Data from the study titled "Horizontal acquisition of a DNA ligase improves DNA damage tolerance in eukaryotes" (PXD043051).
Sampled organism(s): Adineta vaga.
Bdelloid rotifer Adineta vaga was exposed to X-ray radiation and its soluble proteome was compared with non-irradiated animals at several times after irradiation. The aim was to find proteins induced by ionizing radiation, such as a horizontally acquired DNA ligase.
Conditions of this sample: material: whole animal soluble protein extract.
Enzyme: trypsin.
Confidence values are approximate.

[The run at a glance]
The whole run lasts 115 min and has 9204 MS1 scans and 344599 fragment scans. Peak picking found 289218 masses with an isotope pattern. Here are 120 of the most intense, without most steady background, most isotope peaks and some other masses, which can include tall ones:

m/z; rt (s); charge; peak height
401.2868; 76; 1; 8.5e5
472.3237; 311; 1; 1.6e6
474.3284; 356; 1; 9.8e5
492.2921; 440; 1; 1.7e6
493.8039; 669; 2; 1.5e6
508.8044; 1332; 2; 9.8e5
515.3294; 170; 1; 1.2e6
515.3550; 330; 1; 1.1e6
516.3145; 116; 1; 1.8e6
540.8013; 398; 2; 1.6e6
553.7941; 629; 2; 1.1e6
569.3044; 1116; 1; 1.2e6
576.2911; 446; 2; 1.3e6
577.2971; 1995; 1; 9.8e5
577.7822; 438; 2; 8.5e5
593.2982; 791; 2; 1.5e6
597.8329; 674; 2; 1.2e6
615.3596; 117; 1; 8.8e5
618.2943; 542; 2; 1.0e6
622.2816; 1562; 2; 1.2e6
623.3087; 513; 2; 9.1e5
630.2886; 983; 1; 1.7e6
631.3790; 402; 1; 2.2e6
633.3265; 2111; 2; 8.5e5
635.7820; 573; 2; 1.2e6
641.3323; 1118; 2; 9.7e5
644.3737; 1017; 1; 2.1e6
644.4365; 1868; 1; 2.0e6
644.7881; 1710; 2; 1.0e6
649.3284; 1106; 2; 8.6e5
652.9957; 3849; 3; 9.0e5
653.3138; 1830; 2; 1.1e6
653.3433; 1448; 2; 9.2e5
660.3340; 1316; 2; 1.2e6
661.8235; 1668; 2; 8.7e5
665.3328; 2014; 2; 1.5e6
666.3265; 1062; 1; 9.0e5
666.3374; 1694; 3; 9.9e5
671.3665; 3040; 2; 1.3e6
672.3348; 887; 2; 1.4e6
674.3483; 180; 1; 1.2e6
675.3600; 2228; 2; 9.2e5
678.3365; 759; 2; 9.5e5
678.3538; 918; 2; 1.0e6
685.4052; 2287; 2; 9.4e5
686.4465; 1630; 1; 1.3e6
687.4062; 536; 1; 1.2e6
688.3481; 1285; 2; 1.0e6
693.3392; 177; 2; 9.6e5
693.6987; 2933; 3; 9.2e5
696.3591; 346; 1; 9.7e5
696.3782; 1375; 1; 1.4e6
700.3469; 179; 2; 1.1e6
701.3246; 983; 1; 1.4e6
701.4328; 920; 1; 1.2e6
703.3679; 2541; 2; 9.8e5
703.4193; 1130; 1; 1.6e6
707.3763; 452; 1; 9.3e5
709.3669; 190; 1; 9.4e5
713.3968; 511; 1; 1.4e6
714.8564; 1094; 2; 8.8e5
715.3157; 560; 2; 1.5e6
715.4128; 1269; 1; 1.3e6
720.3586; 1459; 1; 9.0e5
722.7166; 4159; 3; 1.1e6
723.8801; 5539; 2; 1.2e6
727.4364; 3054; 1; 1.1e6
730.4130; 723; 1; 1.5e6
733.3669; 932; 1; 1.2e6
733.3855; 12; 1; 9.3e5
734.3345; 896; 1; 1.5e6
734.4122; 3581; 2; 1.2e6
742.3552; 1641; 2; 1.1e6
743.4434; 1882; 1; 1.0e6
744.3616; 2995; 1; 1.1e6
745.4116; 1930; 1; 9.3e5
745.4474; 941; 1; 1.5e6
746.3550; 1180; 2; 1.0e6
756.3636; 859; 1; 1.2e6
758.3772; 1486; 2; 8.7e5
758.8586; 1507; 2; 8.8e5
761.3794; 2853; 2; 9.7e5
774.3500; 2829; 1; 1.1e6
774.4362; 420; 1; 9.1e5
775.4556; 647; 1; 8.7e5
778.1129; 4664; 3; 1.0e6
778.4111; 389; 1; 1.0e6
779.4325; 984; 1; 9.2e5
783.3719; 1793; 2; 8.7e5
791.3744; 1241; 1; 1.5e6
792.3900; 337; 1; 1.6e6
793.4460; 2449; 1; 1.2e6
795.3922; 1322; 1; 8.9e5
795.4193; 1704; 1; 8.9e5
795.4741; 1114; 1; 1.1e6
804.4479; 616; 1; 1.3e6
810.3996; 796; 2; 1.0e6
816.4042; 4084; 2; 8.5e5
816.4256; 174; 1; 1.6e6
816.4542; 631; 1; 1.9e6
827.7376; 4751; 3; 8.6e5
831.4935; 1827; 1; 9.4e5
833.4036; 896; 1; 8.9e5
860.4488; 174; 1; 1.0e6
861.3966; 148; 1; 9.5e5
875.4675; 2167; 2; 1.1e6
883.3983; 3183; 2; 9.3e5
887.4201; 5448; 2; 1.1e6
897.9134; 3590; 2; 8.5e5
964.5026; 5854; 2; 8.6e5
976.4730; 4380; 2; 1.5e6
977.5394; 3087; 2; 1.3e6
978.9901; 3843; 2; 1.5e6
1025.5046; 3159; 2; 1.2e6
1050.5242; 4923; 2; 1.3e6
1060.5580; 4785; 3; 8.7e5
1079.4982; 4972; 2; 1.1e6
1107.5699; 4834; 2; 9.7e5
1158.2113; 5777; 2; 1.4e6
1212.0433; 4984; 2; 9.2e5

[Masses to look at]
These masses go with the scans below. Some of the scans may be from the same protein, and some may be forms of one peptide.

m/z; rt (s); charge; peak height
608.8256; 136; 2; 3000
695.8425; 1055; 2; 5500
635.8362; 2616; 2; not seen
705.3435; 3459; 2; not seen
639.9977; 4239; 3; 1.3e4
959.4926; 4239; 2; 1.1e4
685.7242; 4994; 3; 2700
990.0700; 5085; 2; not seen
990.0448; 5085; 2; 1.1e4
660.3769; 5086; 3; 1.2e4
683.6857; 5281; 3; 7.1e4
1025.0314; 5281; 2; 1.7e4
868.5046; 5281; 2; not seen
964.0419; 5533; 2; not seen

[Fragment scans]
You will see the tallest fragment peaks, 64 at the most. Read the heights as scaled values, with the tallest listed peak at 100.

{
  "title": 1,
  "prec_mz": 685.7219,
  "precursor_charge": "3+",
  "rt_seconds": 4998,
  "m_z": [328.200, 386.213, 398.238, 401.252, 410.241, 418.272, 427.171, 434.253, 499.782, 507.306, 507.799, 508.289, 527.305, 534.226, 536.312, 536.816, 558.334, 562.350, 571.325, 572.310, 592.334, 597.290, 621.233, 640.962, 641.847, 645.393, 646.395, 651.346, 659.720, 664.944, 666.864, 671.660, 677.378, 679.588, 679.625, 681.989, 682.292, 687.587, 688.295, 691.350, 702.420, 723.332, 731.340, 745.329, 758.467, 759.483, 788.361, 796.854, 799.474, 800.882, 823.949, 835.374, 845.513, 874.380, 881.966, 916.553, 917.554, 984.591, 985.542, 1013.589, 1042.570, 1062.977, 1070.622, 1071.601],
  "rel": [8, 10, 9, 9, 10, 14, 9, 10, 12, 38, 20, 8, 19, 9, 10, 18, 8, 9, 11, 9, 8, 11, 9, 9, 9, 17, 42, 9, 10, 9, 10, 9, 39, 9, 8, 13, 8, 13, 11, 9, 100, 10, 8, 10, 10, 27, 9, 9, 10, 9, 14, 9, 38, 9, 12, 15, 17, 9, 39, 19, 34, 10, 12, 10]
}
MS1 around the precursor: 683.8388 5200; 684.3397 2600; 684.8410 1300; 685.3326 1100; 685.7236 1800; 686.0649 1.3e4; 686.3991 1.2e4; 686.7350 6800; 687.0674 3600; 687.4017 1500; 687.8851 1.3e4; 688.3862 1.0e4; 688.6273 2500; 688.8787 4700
Candidate peptides:
#1 KLAEFIPWGPASIQVALSK, 90%
Source protein: Tubulin gamma chain (XAT740_LOCUS27147, A0A815BBH7, Adineta ricciae)
Assignments:
418.272 y4
645.393 y6
758.467 y7
845.513 y8
916.553 y9
1013.589 y10
507.306 y10++
1070.622 y11
677.378 y13++
702.420 b6
799.474 b7
985.542 b8
1042.570 b9
527.305 y11-NH3++
571.325 b5-H2O
572.310 b5-NH3
917.554 y9 isotope

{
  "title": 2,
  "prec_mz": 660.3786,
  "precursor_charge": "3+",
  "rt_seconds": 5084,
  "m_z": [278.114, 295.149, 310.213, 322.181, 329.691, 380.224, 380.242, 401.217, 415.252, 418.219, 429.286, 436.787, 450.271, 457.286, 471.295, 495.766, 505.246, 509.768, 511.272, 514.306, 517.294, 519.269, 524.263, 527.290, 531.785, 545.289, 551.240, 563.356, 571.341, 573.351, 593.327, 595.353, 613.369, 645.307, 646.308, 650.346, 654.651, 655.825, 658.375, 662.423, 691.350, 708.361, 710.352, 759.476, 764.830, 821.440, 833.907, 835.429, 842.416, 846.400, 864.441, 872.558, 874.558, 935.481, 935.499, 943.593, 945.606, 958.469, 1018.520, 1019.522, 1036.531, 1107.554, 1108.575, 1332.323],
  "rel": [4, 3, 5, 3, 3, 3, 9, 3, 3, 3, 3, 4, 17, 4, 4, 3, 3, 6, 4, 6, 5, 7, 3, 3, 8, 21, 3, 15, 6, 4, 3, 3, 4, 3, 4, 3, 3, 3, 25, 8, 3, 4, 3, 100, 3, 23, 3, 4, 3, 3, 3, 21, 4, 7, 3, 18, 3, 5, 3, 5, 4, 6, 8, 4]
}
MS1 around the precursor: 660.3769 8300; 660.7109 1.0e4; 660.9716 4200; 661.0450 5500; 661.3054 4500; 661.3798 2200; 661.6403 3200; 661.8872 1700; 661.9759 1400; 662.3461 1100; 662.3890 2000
Candidate peptides:
#1 DKTTVIYNTALPVIFGVK, 99%
Source protein: Sulfide:quinone oxidoreductase, mitochondrial (QVE165_LOCUS8501, A0A813YDQ5, Adineta steineri)
Assignments:
450.271 y4
563.356 y5
662.423 y6
759.476 y7
380.242 y7++
872.558 y8
436.787 y8++
943.593 y9
545.289 b5
658.375 b6
329.691 b6++
821.440 b7
935.481 b8
1036.531 b9
1018.520 b9-H2O
509.768 b9-H2O++
650.346 b12-H2O++
517.294 a5
278.114 internal YN
310.213 internal LPV
415.252 internal TTVI
613.369 internal PVIFGV

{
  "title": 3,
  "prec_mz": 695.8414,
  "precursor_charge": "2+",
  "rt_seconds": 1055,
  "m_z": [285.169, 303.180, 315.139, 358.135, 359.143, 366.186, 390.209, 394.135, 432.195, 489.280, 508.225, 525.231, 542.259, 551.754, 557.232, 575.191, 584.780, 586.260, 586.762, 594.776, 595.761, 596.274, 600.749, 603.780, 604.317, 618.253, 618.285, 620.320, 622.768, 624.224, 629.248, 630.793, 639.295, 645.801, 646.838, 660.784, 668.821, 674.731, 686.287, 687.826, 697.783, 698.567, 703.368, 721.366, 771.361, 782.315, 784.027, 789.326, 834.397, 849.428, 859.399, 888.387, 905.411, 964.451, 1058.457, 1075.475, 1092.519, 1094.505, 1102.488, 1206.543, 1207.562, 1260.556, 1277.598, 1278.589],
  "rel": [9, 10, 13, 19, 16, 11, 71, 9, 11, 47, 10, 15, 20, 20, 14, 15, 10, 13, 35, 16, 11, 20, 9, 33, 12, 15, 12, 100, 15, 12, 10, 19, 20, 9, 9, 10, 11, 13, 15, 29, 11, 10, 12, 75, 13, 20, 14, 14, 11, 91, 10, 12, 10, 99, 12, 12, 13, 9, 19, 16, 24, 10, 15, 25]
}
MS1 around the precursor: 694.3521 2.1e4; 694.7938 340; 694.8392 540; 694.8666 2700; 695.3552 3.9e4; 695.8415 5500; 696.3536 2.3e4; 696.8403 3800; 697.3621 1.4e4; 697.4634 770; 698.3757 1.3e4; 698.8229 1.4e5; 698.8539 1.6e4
Candidate peptides:
#1 IANQDQTMVSQR, 99%
Source protein: Uncharacterized protein (EDS130_LOCUS10294, A0A814SCS7, Adineta ricciae)
Assignments:
303.180 y2
390.209 y3
489.280 y4
620.320 y5
721.366 y6
849.428 y7
964.451 y8
1092.519 y9
1206.543 y10
603.780 y10++
1277.598 y11
639.295 y11++
542.259 b5
771.361 b7
285.169 y2-H2O
703.368 y6-H2O
1075.475 y9-NH3
594.776 y10-H2O++
1260.556 y11-NH3
630.793 y11-NH3++
525.231 b5-NH3
358.135 internal NQD

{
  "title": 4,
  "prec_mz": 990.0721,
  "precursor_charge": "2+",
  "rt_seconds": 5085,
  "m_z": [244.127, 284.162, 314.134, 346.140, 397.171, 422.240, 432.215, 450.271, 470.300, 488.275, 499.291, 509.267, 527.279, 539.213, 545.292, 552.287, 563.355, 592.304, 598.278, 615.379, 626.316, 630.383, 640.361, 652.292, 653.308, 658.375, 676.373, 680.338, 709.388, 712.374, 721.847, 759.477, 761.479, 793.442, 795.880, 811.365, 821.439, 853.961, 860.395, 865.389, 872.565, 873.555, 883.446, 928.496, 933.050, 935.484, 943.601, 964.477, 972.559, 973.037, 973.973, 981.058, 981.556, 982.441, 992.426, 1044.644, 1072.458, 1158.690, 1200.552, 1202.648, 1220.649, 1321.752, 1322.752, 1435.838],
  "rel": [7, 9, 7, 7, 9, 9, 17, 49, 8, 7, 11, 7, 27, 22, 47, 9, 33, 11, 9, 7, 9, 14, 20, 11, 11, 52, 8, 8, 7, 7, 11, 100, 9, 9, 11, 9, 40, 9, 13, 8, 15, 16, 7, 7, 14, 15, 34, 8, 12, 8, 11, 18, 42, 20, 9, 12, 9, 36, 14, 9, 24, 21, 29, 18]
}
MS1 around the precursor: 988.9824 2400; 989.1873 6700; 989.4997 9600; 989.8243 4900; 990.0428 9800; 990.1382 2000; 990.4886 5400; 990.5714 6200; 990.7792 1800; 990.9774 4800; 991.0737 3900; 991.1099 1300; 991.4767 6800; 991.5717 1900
The same neutral mass as scan 2, in a different charge state and at about the same time. Recurring here: that scan's b6, b7, b8, y4, y5, y7, y8 and y9.
Candidate peptides:
#1 DKTTVIYNTALPVIFGVK, 99%
Source protein: Sulfide:quinone oxidoreductase, mitochondrial (QVE165_LOCUS8501, A0A813YDQ5, Adineta steineri)
Assignments:
450.271 y4
563.355 y5
759.477 y7
872.565 y8
943.601 y9
1044.644 y10
1158.690 y11
1321.752 y12
244.127 b2
545.292 b5
658.375 b6
821.439 b7
935.484 b8
1220.649 b11
527.279 b5-H2O
640.361 b6-H2O
1202.648 b11-H2O
630.383 a6
793.442 a7
981.058 prec-H2O++
981.556 prec-NH3++
1322.752 y12 isotope

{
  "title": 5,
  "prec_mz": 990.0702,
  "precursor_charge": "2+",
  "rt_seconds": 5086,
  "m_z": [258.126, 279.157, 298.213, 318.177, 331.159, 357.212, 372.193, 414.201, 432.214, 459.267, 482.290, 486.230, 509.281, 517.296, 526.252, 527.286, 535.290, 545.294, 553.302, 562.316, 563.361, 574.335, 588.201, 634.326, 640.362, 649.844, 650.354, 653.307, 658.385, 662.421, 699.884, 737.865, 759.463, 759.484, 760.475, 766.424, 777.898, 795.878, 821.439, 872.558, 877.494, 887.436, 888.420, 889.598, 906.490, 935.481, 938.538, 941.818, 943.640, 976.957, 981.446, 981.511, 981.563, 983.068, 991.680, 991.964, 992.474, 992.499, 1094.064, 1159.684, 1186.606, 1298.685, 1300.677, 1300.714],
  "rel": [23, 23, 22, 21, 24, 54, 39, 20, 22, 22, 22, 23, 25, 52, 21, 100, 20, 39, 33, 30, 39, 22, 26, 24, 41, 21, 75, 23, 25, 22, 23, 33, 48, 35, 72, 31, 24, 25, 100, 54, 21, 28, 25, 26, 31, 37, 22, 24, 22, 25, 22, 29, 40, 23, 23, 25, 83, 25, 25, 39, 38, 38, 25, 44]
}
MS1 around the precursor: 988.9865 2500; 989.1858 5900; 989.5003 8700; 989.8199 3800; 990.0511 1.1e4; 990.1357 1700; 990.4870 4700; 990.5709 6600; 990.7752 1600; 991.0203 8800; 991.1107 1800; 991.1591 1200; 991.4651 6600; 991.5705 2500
The same precursor as scan 4 and at about the same time. Recurring here: scan 4's b5, b6, b7, b8, y5, y7 and y8.
Candidate peptides:
#1 DKTTVIYNTALPVIFGVK, 90%
Source protein: Sulfide:quinone oxidoreductase, mitochondrial (QVE165_LOCUS8501, A0A813YDQ5, Adineta steineri)
Assignments:
563.361 y5
662.421 y6
759.484 y7
872.558 y8
545.294 b5
658.385 b6
821.439 b7
935.481 b8
527.286 b5-H2O
640.362 b6-H2O
1300.677 b12-NH3
650.354 b12-H2O++
699.884 b13-H2O++
517.296 a5
981.563 prec-NH3++

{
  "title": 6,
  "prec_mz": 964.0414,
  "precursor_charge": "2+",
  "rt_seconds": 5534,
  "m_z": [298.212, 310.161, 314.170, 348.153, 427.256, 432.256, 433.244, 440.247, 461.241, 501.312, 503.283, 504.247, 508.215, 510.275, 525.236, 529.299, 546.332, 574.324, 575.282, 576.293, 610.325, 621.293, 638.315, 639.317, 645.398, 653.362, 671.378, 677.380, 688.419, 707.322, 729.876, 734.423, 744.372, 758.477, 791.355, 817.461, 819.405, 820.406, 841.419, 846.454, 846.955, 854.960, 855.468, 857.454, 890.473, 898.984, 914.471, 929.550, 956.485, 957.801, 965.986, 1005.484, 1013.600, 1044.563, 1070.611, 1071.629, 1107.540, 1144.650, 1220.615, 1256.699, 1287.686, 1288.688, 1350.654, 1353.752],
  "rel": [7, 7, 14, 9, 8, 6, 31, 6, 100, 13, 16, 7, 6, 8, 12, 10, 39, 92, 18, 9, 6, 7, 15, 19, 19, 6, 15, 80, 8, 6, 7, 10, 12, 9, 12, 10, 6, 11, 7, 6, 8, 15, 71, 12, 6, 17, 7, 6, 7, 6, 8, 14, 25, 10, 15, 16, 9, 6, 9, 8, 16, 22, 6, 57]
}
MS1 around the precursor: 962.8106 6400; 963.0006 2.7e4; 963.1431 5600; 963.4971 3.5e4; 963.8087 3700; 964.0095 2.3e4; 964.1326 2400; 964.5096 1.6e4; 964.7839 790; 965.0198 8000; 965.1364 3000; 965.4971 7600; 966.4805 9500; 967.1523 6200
Against scan 1, this peptide measures about 128.08 Da lighter. The peaks in common include that scan's y6, y7, y10, y11 and y13++. Moved by the same mass: that scan's b8 to 857.454 (b7 here).
Candidate peptides:
#1 LAEFIPWGPASIQVALSK, 85%
Source protein: Tubulin gamma chain (XAT740_LOCUS27147, A0A815BBH7, Adineta ricciae)
Assignments:
645.398 y6
758.477 y7
1013.600 y10
1070.611 y11
1256.699 y12
1353.752 y13
677.380 y13++
314.170 b3
461.241 b4
574.324 b5
671.378 b6
857.454 b7
914.471 b8
898.984 y17-NH3++
653.362 b6-H2O
433.244 a4
546.332 a5
348.153 internal AEF

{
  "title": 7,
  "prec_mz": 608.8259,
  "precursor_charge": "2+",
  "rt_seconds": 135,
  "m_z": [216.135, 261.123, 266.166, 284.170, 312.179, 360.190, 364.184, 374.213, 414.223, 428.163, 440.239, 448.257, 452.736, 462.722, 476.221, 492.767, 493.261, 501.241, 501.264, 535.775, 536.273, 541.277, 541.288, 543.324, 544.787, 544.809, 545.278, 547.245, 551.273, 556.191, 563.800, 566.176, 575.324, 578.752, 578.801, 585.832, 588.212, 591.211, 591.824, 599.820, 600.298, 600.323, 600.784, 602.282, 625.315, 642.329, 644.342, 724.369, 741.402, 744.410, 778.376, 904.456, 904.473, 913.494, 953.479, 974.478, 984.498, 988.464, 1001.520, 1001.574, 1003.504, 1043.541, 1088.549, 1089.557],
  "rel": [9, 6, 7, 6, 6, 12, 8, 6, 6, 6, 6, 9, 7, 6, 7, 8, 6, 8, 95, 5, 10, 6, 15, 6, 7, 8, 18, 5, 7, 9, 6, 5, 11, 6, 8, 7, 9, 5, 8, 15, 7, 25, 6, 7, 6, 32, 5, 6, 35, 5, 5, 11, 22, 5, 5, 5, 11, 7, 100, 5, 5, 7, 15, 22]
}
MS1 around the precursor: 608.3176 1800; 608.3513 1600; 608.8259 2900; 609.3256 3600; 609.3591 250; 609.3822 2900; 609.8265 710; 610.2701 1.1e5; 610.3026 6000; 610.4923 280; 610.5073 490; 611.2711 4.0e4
Candidate peptides:
#1 KSPYVTTQHR, 99%
Source protein: Tubulin gamma chain (XAT740_LOCUS27147, A0A815BBH7, Adineta ricciae)
Assignments:
312.179 y2
440.239 y3
541.288 y4
642.329 y5
741.402 y6
904.456 y7
452.736 y7++
1001.520 y8
501.264 y8++
1088.549 y9
544.787 y9++
216.135 b2
575.324 b5
625.315 y5-NH3
724.369 y6-NH3
984.498 y8-NH3
535.775 y9-H2O++
536.273 y9-NH3++
599.820 prec-H2O++
600.323 prec-NH3++
261.123 internal PY
360.190 internal PYV

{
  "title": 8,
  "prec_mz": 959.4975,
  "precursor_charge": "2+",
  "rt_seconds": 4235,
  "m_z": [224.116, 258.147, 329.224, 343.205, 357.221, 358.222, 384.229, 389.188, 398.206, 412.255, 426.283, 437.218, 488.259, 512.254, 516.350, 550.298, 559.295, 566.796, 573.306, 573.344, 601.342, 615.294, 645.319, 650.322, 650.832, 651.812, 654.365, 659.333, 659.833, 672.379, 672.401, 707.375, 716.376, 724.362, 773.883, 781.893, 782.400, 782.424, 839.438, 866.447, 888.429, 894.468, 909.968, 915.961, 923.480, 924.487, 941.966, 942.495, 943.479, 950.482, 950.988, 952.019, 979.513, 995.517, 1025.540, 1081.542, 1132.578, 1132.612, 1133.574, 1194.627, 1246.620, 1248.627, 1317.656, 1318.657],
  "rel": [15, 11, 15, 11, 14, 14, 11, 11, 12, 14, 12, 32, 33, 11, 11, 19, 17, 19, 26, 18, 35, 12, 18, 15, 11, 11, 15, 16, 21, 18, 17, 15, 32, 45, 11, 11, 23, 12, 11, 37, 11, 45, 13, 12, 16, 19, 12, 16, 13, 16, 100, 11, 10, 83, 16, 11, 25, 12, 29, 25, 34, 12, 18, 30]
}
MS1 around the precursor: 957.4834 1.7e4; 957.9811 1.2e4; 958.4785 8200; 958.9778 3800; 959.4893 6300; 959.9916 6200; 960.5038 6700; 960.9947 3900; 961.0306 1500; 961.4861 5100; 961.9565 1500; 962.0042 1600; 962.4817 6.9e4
Candidate peptides:
#1 VSGLMLANHTGISSLFDR, 99%
Source protein: Tubulin gamma chain (XAT740_LOCUS27147, A0A815BBH7, Adineta ricciae)
Assignments:
437.218 y3
550.298 y4
724.362 y6
894.468 y8
995.517 y9
1132.578 y10
566.796 y10++
1246.620 y11
1317.656 y12
659.333 y12++
866.447 y16++
909.968 y17++
488.259 b5
601.342 b6
672.379 b7
923.480 b9
1081.542 b11
1194.627 b12
615.294 y11-NH3++
650.322 y12-H2O++
654.365 b7-H2O
573.344 a6
950.482 prec-H2O++
950.988 prec-NH3++
258.147 internal SGL
389.188 internal SGLM
659.833 y12++ isotope
1133.574 y10 isotope

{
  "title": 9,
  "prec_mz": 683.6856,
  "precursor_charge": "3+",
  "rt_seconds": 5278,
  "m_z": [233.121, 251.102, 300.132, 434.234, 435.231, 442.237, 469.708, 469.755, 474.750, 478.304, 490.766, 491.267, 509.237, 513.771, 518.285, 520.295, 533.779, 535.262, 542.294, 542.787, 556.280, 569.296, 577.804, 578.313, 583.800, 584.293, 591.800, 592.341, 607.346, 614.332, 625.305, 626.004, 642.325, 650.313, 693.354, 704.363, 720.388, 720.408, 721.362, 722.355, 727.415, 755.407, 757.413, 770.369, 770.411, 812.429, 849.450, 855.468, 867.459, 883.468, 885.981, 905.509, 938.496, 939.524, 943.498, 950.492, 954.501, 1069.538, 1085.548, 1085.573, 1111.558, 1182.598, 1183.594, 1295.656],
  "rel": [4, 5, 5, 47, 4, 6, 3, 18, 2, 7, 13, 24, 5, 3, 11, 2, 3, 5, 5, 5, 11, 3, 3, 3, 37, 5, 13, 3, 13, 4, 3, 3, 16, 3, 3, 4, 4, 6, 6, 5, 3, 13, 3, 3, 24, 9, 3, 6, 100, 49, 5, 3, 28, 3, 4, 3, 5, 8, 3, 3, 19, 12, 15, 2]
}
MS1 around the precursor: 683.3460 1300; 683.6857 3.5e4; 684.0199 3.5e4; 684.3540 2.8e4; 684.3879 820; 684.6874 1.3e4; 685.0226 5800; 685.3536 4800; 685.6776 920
Candidate peptides:
#1 YDLLHIGAPMAPYEFLAK, 99%
Source protein: Sulfide:quinone oxidoreductase, mitochondrial (QVE165_LOCUS8501, A0A813YDQ5, Adineta steineri)
Assignments:
478.304 y4
607.346 y5
770.411 y6
867.459 y7
434.234 y7++
938.496 y8
469.755 y8++
1069.538 y9
583.800 y10++
704.363 y13++
885.981 y16++
943.498 y17++
642.325 b5
755.407 b6
812.429 b7
883.468 b8
442.237 b8++
490.766 b9++
1111.558 b10
556.280 b10++
1182.598 b11
591.800 b11++
849.450 y7-H2O
251.102 a2
614.332 a5
727.415 a6
855.468 a8
650.313 internal PYEFL
1183.594 b11 isotope

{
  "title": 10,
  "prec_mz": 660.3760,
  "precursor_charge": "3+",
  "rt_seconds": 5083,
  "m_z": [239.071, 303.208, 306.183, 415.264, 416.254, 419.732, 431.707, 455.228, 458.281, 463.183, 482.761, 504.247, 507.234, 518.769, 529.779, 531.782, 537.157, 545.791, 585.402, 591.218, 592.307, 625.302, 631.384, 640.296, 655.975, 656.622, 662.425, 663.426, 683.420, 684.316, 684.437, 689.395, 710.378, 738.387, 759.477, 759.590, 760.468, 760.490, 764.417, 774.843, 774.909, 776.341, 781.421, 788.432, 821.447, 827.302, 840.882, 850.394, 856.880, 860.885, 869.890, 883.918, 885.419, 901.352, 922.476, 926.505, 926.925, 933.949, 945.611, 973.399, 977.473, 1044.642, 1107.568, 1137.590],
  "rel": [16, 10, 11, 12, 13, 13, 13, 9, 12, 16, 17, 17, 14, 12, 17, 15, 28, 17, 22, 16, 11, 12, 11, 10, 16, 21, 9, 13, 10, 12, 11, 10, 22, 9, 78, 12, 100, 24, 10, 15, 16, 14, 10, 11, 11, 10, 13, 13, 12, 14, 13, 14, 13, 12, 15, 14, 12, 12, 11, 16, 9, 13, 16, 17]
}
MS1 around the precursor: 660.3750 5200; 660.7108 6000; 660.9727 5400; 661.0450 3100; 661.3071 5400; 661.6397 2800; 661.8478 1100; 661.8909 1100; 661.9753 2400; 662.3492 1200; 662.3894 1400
The same precursor as scan 2 and at about the same time. The peaks in common include that scan's b7, y6 and y7.
Candidate peptides:
#1 DKTTVIYNTALPVIFGVK, 90%
Source protein: Sulfide:quinone oxidoreductase, mitochondrial (QVE165_LOCUS8501, A0A813YDQ5, Adineta steineri)
Assignments:
303.208 y3
662.425 y6
759.477 y7
1044.642 y10
821.447 b7
518.769 b9++
1107.568 b10

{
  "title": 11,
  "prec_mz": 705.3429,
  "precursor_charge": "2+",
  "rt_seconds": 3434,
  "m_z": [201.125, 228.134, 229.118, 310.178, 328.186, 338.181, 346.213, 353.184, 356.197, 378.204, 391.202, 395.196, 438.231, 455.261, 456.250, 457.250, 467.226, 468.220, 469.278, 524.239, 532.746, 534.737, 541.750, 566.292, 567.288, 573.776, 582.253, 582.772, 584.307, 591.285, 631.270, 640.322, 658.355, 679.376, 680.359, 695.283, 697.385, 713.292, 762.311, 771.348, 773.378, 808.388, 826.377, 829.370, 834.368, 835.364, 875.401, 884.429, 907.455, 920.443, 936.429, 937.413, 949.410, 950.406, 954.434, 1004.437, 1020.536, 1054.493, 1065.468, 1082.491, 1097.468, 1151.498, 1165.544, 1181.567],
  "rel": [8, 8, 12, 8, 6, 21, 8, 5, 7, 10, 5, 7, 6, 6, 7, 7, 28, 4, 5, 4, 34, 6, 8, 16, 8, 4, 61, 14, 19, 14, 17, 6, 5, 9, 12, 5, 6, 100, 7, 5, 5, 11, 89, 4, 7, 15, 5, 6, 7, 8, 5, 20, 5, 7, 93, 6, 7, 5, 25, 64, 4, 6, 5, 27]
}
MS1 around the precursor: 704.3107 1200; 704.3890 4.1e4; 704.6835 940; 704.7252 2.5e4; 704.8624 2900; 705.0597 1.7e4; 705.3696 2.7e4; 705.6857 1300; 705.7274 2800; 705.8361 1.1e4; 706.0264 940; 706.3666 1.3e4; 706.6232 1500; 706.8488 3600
Candidate peptides:
#1 EVVQQLMDEYR, 99%
Source protein: Tubulin gamma chain (XAT740_LOCUS27147, A0A815BBH7, Adineta ricciae)
Assignments:
338.181 y2
467.226 y3
582.253 y4
713.292 y5
826.377 y6
954.434 y7
1082.491 y8
541.750 y8++
1181.567 y9
591.285 y9++
229.118 b2
328.186 b3
456.250 b4
584.307 b5
697.385 b6
695.283 y5-H2O
936.429 y7-H2O
937.413 y7-NH3
1065.468 y8-NH3
532.746 y8-H2O++
582.772 y9-NH3++
310.178 b3-H2O
438.231 b4-H2O
566.292 b5-H2O
679.376 b6-H2O
680.359 b6-NH3
1054.493 b9-H2O
201.125 a2
228.134 internal VQ
455.261 internal VVQQ
469.278 internal VQQL

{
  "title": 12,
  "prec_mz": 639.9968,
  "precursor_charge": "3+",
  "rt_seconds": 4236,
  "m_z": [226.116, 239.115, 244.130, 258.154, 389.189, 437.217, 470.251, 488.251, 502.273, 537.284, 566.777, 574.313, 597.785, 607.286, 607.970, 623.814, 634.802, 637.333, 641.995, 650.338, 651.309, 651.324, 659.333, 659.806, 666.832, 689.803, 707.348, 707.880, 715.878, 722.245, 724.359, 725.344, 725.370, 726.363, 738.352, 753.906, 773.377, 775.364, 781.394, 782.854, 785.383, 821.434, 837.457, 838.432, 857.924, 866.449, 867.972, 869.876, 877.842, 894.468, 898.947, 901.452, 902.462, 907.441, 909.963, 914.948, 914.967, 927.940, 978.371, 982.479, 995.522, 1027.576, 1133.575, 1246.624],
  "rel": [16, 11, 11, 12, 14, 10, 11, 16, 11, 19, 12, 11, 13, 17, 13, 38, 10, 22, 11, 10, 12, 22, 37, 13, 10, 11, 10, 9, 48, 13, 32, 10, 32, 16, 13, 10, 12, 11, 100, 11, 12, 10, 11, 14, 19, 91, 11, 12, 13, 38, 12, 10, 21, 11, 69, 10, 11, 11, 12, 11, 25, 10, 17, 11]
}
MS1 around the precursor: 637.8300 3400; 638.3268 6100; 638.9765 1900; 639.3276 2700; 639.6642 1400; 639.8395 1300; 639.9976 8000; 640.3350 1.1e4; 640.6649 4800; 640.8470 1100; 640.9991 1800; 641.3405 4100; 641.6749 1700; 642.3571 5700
Same neutral mass as scan 8, in a different charge state and at about the same time. Shared peaks include that scan's y3, y6, y8, y9, y11, y12++, y16++ and y17++.
Candidate peptides:
#1 VSGLMLANHTGISSLFDR, 99%
Source protein: Tubulin gamma chain (XAT740_LOCUS27147, A0A815BBH7, Adineta ricciae)
Assignments:
437.217 y3
637.333 y5
724.359 y6
837.457 y7
894.468 y8
995.522 y9
1246.624 y11
623.814 y11++
659.333 y12++
715.878 y13++
781.394 y14++
866.449 y16++
909.963 y17++
244.130 b3
488.251 b5
707.348 y6-NH3
650.338 y12-H2O++
857.924 y16-NH3++
901.452 y17-NH3++
226.116 b3-H2O
470.251 b5-H2O
239.115 internal HT
389.189 internal SGLM

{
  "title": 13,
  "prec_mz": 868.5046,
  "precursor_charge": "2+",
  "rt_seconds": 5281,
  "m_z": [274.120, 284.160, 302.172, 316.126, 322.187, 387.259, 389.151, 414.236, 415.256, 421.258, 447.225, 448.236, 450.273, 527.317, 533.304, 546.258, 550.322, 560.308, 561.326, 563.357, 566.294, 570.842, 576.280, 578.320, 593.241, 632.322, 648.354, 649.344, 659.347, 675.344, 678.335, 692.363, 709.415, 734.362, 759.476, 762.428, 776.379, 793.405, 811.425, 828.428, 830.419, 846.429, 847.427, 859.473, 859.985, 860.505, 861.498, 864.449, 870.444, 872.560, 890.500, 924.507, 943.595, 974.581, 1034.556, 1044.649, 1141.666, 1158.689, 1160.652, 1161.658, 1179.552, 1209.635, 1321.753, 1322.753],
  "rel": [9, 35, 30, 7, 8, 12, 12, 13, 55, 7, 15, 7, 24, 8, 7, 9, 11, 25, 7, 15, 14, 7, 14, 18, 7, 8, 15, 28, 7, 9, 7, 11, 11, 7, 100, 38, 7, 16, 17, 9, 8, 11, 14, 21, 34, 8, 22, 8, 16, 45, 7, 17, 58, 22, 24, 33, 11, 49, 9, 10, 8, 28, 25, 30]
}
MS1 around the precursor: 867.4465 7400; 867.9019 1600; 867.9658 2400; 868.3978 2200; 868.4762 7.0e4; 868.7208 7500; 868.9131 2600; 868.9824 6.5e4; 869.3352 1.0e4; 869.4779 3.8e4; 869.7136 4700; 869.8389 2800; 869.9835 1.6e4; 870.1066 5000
Compared with scan 10, this peptide measures about 243.11 Da lighter. Recurring here: scan 10's y7 and y10. Shifted by that mass: scan 10's b10 to 864.449 (b8 here).
Candidate peptides:
#1 TTVIYNTALPVIFGVK, 99%
Source protein: Sulfide:quinone oxidoreductase, mitochondrial (QVE165_LOCUS8501, A0A813YDQ5, Adineta steineri)
Assignments:
450.273 y4
563.357 y5
759.476 y7
872.560 y8
943.595 y9
1044.649 y10
1158.689 y11
1321.753 y12
302.172 b3
415.256 b4
578.320 b5
692.363 b6
793.405 b7
864.449 b8
1141.666 y11-NH3
570.842 y11-H2O++
709.415 y13-NH3++
284.160 b3-H2O
560.308 b5-H2O
675.344 b6-NH3
776.379 b7-NH3
846.429 b8-H2O
847.427 b8-NH3
387.259 a4
550.322 a5
859.985 prec-NH3++
1322.753 y12 isotope
Another precursor seems to contribute: FINNSWLVINNVFR/2 at m/z 868.47, with y2 322.187, y3 421.258, b5 576.280, y5 649.344, y6 762.428, y7 861.498, y8 974.581, y9 1160.652

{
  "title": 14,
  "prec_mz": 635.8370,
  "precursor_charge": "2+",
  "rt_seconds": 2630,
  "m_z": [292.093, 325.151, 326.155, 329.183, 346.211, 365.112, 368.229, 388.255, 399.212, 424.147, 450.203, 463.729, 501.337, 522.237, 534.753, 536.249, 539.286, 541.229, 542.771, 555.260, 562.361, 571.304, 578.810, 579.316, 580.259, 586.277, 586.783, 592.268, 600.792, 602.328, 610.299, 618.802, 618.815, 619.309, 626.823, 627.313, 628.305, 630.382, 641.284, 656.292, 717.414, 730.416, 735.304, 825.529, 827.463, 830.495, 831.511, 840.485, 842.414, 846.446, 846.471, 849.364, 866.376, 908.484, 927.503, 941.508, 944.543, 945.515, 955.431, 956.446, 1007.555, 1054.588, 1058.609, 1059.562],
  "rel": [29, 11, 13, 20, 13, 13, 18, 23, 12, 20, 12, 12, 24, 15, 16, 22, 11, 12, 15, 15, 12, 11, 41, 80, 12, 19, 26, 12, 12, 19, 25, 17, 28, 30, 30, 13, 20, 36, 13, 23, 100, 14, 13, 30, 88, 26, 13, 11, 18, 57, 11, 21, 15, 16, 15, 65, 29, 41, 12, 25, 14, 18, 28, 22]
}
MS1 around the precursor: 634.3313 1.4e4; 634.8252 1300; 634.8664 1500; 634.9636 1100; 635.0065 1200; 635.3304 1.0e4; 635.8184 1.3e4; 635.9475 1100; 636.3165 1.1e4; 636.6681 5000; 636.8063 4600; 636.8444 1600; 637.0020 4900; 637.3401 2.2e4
Candidate peptides:
#1 NPDNLSEIIQK, 99%
Source protein: Uncharacterized protein (XAT740_LOCUS53380, A0A816E4T5, Adineta ricciae)
Assignments:
388.255 y3
501.337 y4
630.382 y5
717.414 y6
830.495 y7
944.543 y8
1059.562 y9
578.810 y10++
641.284 b6
927.503 y8-NH3
424.147 b4-NH3
536.249 b5-H2O
866.376 b8-NH3
626.823 prec-H2O++
627.313 prec-NH3++

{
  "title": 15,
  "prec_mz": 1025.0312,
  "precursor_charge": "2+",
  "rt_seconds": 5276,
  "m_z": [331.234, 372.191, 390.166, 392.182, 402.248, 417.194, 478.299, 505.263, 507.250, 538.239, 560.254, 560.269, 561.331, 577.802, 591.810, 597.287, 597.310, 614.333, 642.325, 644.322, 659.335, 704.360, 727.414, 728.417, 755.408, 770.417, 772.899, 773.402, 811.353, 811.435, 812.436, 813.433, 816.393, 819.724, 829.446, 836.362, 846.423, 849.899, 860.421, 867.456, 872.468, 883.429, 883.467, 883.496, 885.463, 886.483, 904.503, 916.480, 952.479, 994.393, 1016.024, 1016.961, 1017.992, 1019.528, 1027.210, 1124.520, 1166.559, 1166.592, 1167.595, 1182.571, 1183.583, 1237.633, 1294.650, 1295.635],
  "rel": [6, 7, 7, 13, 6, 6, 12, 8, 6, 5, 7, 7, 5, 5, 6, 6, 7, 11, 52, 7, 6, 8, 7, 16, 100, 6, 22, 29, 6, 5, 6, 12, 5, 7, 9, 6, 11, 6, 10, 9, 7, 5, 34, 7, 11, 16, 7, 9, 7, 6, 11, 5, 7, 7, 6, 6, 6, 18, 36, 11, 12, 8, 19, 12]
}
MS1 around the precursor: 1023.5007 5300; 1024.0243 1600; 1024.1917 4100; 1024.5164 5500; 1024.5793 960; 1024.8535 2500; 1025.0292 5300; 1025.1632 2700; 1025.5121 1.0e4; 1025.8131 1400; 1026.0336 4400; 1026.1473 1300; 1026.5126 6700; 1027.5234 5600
Same neutral mass as scan 9, in a different charge state and at about the same time. Shared peaks include that scan's b6, b7, b8, b11++, y4, y6, y7 and y13++.
Candidate peptides:
#1 YDLLHIGAPMAPYEFLAK, 99%
Source protein: Sulfide:quinone oxidoreductase, mitochondrial (QVE165_LOCUS8501, A0A813YDQ5, Adineta steineri)
Assignments:
331.234 y3
478.299 y4
770.417 y6
867.456 y7
1166.592 y10
1237.633 y11
1294.650 y12
704.360 y13++
772.899 y14++
829.446 y15++
392.182 b3
505.263 b4
642.325 b5
755.408 b6
812.436 b7
883.467 b8
591.810 b11++
614.333 a5
727.414 a6
1016.024 prec-H2O++
390.166 internal PYE
560.254 internal PMAPY
773.402 y14++ isotope

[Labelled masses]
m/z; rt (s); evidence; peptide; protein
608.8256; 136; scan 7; KSPYVTTQHR; Tubulin gamma chain (A0A815BBH7)
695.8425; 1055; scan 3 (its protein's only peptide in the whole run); IANQDQTMVSQR; Uncharacterized protein (A0A814SCS7) (rests on one peptide)
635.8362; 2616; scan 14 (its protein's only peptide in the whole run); NPDNLSEIIQK; Uncharacterized protein (A0A816E4T5) (rests on one peptide)
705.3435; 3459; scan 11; EVVQQLMDEYR; Tubulin gamma chain (A0A815BBH7)
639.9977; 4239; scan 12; VSGLMLANHTGISSLFDR; Tubulin gamma chain (A0A815BBH7)
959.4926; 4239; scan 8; VSGLMLANHTGISSLFDR; Tubulin gamma chain (A0A815BBH7)
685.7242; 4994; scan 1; KLAEFIPWGPASIQVALSK; Tubulin gamma chain (A0A815BBH7)
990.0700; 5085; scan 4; DKTTVIYNTALPVIFGVK; Sulfide:quinone oxidoreductase, mitochondrial (A0A813YDQ5)
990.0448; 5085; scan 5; DKTTVIYNTALPVIFGVK; Sulfide:quinone oxidoreductase, mitochondrial (A0A813YDQ5)
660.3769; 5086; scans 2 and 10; DKTTVIYNTALPVIFGVK; Sulfide:quinone oxidoreductase, mitochondrial (A0A813YDQ5)
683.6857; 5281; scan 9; YDLLHIGAPMAPYEFLAK; Sulfide:quinone oxidoreductase, mitochondrial (A0A813YDQ5)
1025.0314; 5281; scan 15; YDLLHIGAPMAPYEFLAK; Sulfide:quinone oxidoreductase, mitochondrial (A0A813YDQ5)
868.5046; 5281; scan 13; TTVIYNTALPVIFGVK; Sulfide:quinone oxidoreductase, mitochondrial (A0A813YDQ5)
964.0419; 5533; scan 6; LAEFIPWGPASIQVALSK; Tubulin gamma chain (A0A815BBH7)

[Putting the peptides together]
- Scans 1, 6, 7, 8, 11 and 12: 5 peptides of Tubulin gamma chain (XAT740_LOCUS27147, A0A815BBH7, Adineta ricciae). These scans cover residues 345-391 and 427-437 of its 548 residues.
- Scans 2, 4, 5, 9, 10, 13 and 15: 3 peptides of Sulfide:quinone oxidoreductase, mitochondrial (QVE165_LOCUS8501, A0A813YDQ5, Adineta steineri). These scans cover residues 197-214 and 263-280 of its 426 residues.